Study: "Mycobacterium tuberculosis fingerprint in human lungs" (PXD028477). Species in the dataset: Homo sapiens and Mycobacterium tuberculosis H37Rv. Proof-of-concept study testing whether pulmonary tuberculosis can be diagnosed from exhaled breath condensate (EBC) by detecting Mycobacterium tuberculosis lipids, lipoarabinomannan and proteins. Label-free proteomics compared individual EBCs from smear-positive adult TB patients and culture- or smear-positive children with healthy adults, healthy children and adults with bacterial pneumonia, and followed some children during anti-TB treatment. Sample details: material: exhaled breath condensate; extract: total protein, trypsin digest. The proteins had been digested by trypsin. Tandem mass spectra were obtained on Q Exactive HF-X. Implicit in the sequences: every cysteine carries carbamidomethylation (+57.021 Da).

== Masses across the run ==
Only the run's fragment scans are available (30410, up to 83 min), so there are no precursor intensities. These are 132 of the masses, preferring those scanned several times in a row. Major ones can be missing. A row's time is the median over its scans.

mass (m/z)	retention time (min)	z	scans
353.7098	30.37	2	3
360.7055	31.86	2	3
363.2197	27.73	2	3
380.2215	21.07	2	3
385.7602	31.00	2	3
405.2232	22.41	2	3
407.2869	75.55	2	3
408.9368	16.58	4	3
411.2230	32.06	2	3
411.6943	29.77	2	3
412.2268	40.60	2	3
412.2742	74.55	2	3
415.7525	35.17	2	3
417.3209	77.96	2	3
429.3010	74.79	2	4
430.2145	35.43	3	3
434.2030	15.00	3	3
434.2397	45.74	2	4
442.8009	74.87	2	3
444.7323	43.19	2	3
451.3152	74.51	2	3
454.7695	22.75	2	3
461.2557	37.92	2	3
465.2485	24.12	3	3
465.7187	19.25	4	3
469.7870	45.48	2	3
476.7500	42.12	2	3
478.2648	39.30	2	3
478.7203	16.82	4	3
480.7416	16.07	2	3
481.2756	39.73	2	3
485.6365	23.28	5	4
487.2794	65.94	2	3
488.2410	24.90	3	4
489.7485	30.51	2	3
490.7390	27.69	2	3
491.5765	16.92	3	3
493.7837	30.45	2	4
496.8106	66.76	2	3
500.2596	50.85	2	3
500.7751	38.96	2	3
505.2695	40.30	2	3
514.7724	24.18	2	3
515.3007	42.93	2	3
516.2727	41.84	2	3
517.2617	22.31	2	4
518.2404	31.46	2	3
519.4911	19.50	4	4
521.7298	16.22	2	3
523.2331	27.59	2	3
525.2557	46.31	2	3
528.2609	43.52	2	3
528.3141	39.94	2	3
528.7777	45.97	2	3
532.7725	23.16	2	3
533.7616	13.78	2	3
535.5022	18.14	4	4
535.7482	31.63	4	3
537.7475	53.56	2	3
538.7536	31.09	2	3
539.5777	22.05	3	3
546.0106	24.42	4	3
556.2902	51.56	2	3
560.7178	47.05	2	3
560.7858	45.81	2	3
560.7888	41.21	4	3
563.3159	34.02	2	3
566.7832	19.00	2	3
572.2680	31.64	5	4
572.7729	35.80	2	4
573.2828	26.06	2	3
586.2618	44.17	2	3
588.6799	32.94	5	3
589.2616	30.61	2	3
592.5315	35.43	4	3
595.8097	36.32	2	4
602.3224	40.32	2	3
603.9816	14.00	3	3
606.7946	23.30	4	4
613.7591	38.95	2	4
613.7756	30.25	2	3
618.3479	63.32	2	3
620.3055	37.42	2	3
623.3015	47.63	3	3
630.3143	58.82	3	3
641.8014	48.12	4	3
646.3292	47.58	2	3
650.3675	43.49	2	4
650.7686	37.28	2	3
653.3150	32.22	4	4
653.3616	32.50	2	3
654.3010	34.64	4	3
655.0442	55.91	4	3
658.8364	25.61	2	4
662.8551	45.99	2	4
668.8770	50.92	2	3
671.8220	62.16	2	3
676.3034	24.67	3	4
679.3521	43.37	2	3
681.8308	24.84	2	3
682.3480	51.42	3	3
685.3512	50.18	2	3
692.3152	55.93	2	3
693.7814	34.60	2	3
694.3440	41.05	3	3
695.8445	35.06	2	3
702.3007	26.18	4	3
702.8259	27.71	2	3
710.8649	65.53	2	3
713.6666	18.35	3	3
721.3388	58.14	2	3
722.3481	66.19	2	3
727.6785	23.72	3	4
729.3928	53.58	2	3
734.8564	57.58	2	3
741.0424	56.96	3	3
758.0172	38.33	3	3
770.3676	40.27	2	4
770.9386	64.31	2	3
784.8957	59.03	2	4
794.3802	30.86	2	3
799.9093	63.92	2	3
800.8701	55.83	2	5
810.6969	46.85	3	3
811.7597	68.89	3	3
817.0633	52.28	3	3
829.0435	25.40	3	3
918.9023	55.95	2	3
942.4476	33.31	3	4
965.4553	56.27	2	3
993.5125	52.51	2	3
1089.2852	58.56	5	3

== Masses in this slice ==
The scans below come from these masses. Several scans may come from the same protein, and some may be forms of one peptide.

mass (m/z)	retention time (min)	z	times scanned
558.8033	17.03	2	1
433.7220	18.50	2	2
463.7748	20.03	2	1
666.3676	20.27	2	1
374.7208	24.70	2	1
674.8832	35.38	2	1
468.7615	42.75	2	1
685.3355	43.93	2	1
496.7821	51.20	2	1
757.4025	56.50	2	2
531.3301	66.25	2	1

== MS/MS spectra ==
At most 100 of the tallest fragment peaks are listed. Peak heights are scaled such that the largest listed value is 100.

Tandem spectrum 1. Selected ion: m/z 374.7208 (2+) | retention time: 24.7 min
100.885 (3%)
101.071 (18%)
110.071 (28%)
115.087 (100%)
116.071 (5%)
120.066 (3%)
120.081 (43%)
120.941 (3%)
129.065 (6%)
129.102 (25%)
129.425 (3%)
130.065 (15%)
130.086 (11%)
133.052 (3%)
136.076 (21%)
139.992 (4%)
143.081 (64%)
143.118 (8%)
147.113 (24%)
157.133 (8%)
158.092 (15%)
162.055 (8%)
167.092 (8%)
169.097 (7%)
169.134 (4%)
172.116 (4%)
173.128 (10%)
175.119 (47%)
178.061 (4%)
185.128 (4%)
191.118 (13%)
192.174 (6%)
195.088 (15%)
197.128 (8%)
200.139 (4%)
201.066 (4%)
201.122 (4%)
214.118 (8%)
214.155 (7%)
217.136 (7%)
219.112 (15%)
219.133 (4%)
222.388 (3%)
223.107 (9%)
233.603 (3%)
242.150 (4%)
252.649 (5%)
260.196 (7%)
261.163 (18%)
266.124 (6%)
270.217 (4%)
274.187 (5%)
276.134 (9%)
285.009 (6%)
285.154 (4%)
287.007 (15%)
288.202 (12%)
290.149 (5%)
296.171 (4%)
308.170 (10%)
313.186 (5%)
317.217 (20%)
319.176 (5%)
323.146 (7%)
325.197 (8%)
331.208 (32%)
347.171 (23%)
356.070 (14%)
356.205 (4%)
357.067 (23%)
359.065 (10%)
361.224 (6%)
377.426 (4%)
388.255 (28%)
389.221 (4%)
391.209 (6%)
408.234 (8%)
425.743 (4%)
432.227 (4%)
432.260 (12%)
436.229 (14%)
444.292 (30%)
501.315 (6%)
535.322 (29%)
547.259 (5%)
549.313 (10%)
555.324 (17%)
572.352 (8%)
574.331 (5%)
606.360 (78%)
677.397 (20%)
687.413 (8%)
Annotated peaks: a2 at 115.087 | imm F at 120.081 | y1-H2O at 129.102 | y1-NH3 at 130.086 | b2 at 143.081 | y1 at 147.113 | b3 at 214.118 | int(AGI) at 242.150 | y2 at 260.196 | int(FAG) at 276.134 | int(AAF) at 290.149 | y3 at 317.217 | int(AFAG) at 347.171 | y4 at 388.255 | b5 at 432.227 | y5 at 535.322 | y6 at 606.360 | y7 at 677.397
Putative IDs:
* AAAFAGIK: secure, 99%

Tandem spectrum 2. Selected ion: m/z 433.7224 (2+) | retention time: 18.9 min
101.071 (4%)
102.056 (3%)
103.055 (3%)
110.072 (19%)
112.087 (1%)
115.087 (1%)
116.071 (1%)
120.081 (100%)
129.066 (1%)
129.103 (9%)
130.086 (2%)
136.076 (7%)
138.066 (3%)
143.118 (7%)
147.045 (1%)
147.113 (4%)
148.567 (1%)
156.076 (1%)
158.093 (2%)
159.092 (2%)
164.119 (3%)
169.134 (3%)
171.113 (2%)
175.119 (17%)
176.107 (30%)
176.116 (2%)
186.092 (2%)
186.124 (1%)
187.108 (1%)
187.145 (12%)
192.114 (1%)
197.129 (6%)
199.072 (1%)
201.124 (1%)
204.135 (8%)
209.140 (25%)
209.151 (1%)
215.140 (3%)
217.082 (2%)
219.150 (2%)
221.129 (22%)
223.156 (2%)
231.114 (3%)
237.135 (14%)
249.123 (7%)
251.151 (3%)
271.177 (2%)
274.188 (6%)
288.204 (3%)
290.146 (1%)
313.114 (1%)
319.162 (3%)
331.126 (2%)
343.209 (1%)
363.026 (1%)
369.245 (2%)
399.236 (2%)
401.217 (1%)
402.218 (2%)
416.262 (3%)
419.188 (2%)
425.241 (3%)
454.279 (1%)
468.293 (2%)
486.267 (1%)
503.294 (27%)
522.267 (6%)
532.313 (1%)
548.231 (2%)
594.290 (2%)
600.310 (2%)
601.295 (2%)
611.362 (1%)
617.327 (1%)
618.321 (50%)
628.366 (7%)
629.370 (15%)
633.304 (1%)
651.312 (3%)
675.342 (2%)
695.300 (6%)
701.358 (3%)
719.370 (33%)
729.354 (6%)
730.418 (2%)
Annotated peaks: imm Q at 101.071 | imm R-NH3 at 112.087 | imm F at 120.081 | y1-NH3 at 158.093 | y1 at 175.119 | int(TD-H2O) at 199.072 | int(TD) at 217.082 | a2 at 221.129 | b2-H2O at 231.114 | b2 at 249.123 | y2-NH3 at 271.177 | y2 at 288.204 | int(DSQ-H2O) at 313.114 | int(DSQ) at 331.126 | y3-NH3 at 399.236 | y3 at 416.262 | y4-NH3 at 486.267 | y4 at 503.294 | y5-H2O at 600.310 | y5-NH3 at 601.295 | y5 at 618.321 | y6-H2O at 701.358 | y6 at 719.370
Putative IDs:
* FTDSQLR: secure, 99%

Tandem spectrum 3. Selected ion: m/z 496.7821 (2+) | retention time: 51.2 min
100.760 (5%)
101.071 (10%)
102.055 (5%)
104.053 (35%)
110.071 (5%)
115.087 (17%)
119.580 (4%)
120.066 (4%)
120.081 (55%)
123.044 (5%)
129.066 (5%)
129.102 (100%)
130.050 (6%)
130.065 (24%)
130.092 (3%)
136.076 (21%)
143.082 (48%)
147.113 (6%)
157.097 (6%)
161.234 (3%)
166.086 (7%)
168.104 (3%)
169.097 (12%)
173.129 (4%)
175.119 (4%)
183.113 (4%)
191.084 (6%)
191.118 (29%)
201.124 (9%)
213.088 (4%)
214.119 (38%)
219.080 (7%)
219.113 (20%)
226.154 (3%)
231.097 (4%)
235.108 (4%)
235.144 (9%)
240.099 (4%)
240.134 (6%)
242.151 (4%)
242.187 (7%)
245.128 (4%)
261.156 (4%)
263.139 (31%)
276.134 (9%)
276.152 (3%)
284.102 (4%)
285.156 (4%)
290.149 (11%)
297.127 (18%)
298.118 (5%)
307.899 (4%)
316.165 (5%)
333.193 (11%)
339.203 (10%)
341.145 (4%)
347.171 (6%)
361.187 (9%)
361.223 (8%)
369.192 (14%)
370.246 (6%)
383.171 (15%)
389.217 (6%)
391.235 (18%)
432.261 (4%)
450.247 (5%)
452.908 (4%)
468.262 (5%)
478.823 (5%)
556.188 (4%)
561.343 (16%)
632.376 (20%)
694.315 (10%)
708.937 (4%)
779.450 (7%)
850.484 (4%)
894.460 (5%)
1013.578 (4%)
Against scan 1, the neutral mass is about 244.12 Da heavier. Recurring here: that scan's b2 and b3. Shifted by that mass: scan 1's y1 to 391.235 (y3 here), y3 to 561.343 (y5 here), y4 to 632.376 (y6 here), y5 to 779.450 (y7 here), y6 to 850.484 (y8 here).
Annotated peaks: a2 at 115.087 | imm F at 120.081 | b2 at 143.082 | y1 at 166.086 | b3 at 214.119 | int(AGI) at 242.151 | y2-H2O at 245.128 | y2 at 263.139 | int(FAG) at 276.134 | int(AAF) at 290.149 | a4 at 333.193 | int(AFAG) at 347.171 | b4 at 361.187 | int(AGIK) at 370.246 | int(FAGI) at 389.217 | y3 at 391.235 | y5 at 561.343 | y6 at 632.376 | y7 at 779.450 | y8 at 850.484
Putative IDs:
* AAAFAGIKPF: secure, 99%

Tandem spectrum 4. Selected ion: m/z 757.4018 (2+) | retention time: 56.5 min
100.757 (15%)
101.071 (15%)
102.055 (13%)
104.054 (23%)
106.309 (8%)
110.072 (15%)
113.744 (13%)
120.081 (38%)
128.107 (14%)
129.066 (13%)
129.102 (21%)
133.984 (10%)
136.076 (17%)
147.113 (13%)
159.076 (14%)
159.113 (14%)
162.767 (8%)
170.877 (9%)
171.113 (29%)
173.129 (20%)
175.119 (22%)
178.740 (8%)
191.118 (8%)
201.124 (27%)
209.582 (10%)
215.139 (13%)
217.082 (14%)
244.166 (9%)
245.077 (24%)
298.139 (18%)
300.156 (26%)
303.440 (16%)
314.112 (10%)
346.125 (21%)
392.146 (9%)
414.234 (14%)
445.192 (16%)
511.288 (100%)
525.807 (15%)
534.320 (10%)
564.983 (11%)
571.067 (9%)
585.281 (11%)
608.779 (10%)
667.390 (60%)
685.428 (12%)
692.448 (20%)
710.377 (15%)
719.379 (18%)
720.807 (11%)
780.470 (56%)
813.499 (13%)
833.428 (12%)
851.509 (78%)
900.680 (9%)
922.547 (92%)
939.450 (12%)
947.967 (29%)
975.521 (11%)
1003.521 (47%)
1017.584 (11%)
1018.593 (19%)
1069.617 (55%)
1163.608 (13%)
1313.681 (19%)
Annotated peaks: imm Q at 101.071 | imm E at 102.055 | imm F at 120.081 | a2 at 173.129 | b2 at 201.124 | int(TD) at 217.082 | int(DE) at 245.077 | b3-H2O at 298.139 | y3-NH3 at 300.156 | int(TDE) at 346.125 | int(DEF) at 392.146 | y4 at 414.234 | b4 at 445.192 | y5 at 511.288 | y6 at 667.390 | y7 at 780.470 | y8 at 851.509 | y9 at 922.547 | a9 at 975.521 | b9 at 1003.521 | y10 at 1069.617 | y12 at 1313.681
Putative IDs:
* VTDEFAALRPPGQL: secure, 99%

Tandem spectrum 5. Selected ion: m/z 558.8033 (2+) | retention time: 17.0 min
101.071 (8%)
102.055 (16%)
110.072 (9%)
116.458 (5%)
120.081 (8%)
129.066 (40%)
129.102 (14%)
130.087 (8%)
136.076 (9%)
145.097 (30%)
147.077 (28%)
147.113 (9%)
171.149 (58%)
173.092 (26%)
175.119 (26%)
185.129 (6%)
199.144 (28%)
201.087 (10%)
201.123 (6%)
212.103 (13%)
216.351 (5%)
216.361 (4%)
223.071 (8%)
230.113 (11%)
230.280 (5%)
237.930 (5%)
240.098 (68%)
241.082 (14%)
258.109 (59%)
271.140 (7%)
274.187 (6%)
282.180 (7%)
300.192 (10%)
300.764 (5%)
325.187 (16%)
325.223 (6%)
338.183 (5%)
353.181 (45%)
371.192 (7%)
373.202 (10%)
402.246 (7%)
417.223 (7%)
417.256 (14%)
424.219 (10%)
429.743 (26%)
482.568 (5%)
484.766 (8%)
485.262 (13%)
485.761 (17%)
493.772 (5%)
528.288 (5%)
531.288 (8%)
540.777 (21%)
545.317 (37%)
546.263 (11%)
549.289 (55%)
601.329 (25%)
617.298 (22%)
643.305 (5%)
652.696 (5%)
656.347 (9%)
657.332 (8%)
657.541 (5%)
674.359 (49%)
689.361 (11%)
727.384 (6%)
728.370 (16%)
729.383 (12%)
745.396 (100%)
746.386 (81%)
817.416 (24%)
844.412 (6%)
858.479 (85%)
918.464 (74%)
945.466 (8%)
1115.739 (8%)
Annotated peaks: imm Q at 101.071 | imm E at 102.055 | a2 at 171.149 | y1 at 175.119 | b2 at 199.144 | int(TAG-H2O) at 212.103 | int(TAG) at 230.113 | y2 at 274.187 | b3-H2O at 282.180 | b3 at 300.192 | y3 at 402.246 | y4 at 531.288 | y6 at 689.361 | y7-H2O at 728.370 | y7 at 746.386 | y8 at 817.416 | y9 at 918.464
Putative IDs:
* VVTAGSAEQVR: secure, 99%

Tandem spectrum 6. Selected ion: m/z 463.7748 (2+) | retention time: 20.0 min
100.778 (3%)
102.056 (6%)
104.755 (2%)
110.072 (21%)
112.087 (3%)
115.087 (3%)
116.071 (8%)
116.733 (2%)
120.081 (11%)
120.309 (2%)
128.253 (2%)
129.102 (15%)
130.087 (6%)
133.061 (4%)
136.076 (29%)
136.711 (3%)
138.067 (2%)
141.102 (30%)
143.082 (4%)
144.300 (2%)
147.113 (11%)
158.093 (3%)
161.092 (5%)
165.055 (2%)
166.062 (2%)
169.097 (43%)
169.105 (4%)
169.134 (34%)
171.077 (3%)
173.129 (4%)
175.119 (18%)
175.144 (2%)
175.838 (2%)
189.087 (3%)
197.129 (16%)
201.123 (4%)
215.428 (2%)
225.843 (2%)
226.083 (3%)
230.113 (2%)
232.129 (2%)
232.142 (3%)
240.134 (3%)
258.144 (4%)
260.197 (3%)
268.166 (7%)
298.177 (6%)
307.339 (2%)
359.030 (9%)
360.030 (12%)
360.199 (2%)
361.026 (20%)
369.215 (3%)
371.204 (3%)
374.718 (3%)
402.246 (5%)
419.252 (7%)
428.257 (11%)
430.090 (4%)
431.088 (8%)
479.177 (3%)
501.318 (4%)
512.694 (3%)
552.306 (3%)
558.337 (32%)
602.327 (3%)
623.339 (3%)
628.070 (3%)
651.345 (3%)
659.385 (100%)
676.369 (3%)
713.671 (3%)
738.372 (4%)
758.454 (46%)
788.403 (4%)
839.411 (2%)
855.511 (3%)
Annotated peaks: imm R-NH3 at 112.087 | a2 at 141.102 | y1-NH3 at 158.093 | b2 at 169.097 | int(PV-CO) at 169.134 | int(VT-CO) at 173.129 | y1 at 175.119 | int(PV) at 197.129 | int(VT) at 201.123 | int(VTG-H2O) at 240.134 | int(VTG) at 258.144 | b3 at 268.166 | int(PVT) at 298.177 | b4 at 369.215 | y3 at 402.246 | y8-H2O²⁺ at 419.252 | y8²⁺ at 428.257 | y4 at 501.318 | y5 at 558.337 | y6 at 659.385 | y7 at 758.454 | y8 at 855.511
Putative IDs:
* APVTGVQVR: secure, 99%
Apparently also in the isolation window: STDAYELK [z=2] - y1 at 147.113 | b2 at 189.087 | y2 at 260.197 | y4 at 552.306 | y5 at 623.339 | y6 at 738.372 | y7 at 839.411

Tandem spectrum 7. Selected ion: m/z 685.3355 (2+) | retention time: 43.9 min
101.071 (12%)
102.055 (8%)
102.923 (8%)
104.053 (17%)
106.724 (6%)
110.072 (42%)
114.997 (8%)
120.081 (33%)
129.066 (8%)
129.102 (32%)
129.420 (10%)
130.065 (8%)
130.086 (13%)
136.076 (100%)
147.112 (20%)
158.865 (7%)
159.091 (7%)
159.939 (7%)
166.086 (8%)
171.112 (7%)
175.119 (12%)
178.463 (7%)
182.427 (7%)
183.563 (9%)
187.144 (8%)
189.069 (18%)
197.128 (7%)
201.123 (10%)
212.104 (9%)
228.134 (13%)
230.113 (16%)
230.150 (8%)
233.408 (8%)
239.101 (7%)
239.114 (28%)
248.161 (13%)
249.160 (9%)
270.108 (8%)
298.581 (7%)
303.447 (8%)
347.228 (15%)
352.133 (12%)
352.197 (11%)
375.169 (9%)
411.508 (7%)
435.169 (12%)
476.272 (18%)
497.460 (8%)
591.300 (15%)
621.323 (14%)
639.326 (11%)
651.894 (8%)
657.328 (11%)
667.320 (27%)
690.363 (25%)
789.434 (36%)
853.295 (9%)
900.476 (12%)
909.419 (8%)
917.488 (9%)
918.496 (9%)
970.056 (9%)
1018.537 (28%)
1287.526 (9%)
Annotated peaks: imm Q at 101.071 | imm E at 102.055 | imm M at 104.053 | y1-H2O at 129.102 | y1-NH3 at 130.086 | imm Y at 136.076 | y1 at 147.112 | b2 at 189.069 | int(VT) at 201.123 | int(TQ-H2O) at 212.104 | int(QV) at 228.134 | int(TQ) at 230.113 | y2-H2O at 230.150 | y2 at 248.161 | y3 at 347.228 | b3 at 352.133 | b4-H2O at 435.169 | y4 at 476.272 | y5 at 591.300 | y6 at 690.363 | y7 at 789.434 | y8-NH3 at 900.476 | y8 at 917.488 | y8 M+1 at 918.496 | y9 at 1018.537
Putative IDs:
* MGYTQVVDEVTK: secure, 99%

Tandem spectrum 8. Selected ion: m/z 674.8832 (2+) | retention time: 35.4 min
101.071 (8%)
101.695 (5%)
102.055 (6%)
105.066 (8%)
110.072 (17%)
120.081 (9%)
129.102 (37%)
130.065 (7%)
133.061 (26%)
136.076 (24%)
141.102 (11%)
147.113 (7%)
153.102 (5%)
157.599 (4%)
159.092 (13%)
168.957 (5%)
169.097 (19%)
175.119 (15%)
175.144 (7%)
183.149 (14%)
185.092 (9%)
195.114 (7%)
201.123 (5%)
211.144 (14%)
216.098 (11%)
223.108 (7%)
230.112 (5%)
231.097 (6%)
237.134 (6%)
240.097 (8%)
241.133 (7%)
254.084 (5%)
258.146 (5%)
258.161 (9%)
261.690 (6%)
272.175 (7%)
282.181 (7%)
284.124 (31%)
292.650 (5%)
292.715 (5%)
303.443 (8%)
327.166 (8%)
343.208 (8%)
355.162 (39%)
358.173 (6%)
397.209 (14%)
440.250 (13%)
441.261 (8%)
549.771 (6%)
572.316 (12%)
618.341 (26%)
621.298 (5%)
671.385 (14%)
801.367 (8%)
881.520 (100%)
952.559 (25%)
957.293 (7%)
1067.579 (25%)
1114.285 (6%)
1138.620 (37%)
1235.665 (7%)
Annotated peaks: imm Q at 101.071 | int(PA-CO) at 141.102 | int(PA) at 169.097 | y1 at 175.119 | a2 at 183.149 | b2 at 211.144 | int(QT) at 230.112 | b3 at 282.181 | int(PAD) at 284.124 | int(QTP) at 327.166 | y3 at 343.208 | int(PADA) at 355.162 | b4 at 397.209 | y8²⁺ at 441.261 | y5 at 572.316 | y12²⁺ at 618.341 | y6 at 671.385 | y8 at 881.520 | y9 at 952.559 | y10 at 1067.579 | y11 at 1138.620 | y12 at 1235.665
Putative IDs:
* IPADAPLVQTPAR: secure, 99%

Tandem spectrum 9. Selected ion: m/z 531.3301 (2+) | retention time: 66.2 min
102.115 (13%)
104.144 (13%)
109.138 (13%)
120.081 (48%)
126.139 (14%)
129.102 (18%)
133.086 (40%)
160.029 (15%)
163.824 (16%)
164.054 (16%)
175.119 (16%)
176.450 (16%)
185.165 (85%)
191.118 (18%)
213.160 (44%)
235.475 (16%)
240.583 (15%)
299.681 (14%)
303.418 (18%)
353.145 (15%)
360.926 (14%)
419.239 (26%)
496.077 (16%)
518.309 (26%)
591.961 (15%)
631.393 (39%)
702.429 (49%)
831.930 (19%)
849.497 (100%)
Annotated peaks: imm F at 120.081 | y1 at 175.119 | a2 at 185.165 | b2 at 213.160 | y3 at 419.239 | y4 at 518.309 | y5 at 631.393 | y6 at 702.429 | y7 at 849.497
Putative IDs:
* LVFALVPFR: secure, 99%

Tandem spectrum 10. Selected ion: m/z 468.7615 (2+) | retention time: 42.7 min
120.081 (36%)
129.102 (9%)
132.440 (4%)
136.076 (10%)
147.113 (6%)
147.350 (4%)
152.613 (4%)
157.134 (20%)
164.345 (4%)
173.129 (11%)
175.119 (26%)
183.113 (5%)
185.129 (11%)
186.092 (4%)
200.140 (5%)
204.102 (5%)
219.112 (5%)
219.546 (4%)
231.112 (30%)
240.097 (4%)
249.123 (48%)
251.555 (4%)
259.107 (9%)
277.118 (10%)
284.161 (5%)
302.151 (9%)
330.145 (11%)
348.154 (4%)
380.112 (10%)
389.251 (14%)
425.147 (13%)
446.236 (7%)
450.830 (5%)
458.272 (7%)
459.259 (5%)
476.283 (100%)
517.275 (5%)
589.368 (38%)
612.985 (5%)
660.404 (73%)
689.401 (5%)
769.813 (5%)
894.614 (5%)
Annotated peaks: imm F at 120.081 | int(AL-CO) at 157.134 | y1 at 175.119 | int(AL) at 185.129 | int(FA) at 219.112 | a2 at 249.123 | b2-H2O at 259.107 | b2 at 277.118 | b3-H2O at 330.145 | b3 at 348.154 | y3 at 389.251 | y4-H2O at 458.272 | y4-NH3 at 459.259 | y4 at 476.283 | y5 at 589.368 | y6 at 660.404
Putative IDs:
* EFALSTLR: secure, 99%

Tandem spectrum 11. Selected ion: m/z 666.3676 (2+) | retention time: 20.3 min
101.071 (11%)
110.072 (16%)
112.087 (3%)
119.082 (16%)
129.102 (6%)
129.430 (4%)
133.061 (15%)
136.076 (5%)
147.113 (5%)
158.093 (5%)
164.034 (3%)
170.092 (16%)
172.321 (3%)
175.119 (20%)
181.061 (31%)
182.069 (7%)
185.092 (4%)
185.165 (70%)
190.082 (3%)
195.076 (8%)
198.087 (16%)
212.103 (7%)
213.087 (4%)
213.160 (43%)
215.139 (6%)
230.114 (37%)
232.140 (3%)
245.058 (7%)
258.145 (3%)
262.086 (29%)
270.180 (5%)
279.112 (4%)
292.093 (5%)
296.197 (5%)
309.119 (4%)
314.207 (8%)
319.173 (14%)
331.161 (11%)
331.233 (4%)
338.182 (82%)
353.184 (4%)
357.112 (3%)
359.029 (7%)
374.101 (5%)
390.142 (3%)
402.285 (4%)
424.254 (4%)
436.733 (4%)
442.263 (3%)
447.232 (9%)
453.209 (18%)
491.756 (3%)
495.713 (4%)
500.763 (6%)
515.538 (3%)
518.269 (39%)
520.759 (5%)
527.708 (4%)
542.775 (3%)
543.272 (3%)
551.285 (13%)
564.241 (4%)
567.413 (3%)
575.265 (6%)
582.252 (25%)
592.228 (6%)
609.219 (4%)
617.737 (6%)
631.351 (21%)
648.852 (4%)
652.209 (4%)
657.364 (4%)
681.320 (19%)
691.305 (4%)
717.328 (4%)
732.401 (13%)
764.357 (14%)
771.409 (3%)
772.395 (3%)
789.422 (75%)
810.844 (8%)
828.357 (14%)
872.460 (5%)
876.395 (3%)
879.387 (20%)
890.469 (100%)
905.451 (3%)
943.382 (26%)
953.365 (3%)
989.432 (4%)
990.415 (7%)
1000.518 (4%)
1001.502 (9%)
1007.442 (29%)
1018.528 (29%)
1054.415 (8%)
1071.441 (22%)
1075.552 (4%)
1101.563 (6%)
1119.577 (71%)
Annotated peaks: imm Q at 101.071 | imm R-NH3 at 112.087 | y1-NH3 at 158.093 | y1 at 175.119 | a2 at 185.165 | int(TQ-H2O) at 212.103 | b2 at 213.160 | int(IT) at 215.139 | int(TQ) at 230.114 | y2 at 232.140 | b3-H2O at 296.197 | b3 at 314.207 | y3 at 319.173 | int(TQT) at 331.161 | b4-H2O at 424.254 | y9-H2O²⁺ at 436.733 | b4 at 442.263 | y4 at 447.232 | y10-H2O²⁺ at 500.763 | y5 at 518.269 | y11-H2O²⁺ at 551.285 | y6 at 631.351 | precursor-H2O²⁺ at 657.364 | y7 at 732.401 | y8-H2O at 771.409 | y8-NH3 at 772.395 | y8 at 789.422 | y9-H2O at 872.460 | y9 at 890.469 | y10-H2O at 1000.518 | y10-NH3 at 1001.502 | y10 at 1018.528 | y11-H2O at 1101.563 | y11 at 1119.577
Putative IDs:
* VITQTGTIAQSGR: secure, 99%
Apparently also in the isolation window: NM[Oxidation]QDM[Oxidation]VEDYR [z=2] - b2 at 262.086 | y2 at 338.182 | b3 at 390.142 | y3 at 453.209 | y4 at 582.252 | b5 at 652.209 | y5 at 681.320 | y6 at 828.357 | y7 at 943.382 | y8 at 1071.441

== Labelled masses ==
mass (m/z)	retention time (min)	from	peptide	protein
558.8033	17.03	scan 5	VVTAGSAEQVR	Rv3520c
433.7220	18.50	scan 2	FTDSQLR	Conserved protein (O06597)
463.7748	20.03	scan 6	APVTGVQVR	ER-bound oxygenase mpaB/mpaB'/Rubber oxygenase catalytic domain-containing protein (O53837)
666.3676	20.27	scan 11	VITQTGTIAQSGR	Conserved protein (O06597)
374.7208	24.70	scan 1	AAAFAGIK	Rv3520c
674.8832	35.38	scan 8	IPADAPLVQTPAR	ER-bound oxygenase mpaB/mpaB'/Rubber oxygenase catalytic domain-containing protein (O53837)
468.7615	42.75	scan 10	EFALSTLR	Conserved protein (O06597)
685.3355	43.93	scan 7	MGYTQVVDEVTK	Rv3520c
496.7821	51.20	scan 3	AAAFAGIKPF	Rv3520c
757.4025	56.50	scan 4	VTDEFAALRPPGQL	Conserved protein (O06597)
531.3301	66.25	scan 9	LVFALVPFR	ER-bound oxygenase mpaB/mpaB'/Rubber oxygenase catalytic domain-containing protein (O53837)

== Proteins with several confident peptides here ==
- Scans 1, 3, 5 and 7: 4 peptides of Putative coenzyme F420-dependent oxidoreductase Rv3520c (Rv3520c, O53565). These scans cover residues 241-250, 273-284 and 331-341 of its 347 residues.
- Scans 2, 4, 10 and 11: 4 peptides of Conserved protein (Rv1593c, O06597). These scans cover residues 161-168, 193-205 and 216-236 of its 236 residues.
- Scans 6, 8 and 9: 3 peptides of ER-bound oxygenase mpaB/mpaB'/Rubber oxygenase catalytic domain-containing protein (Rv0826, O53837). These scans cover residues 119-127, 295-303 and 321-333 of its 351 residues.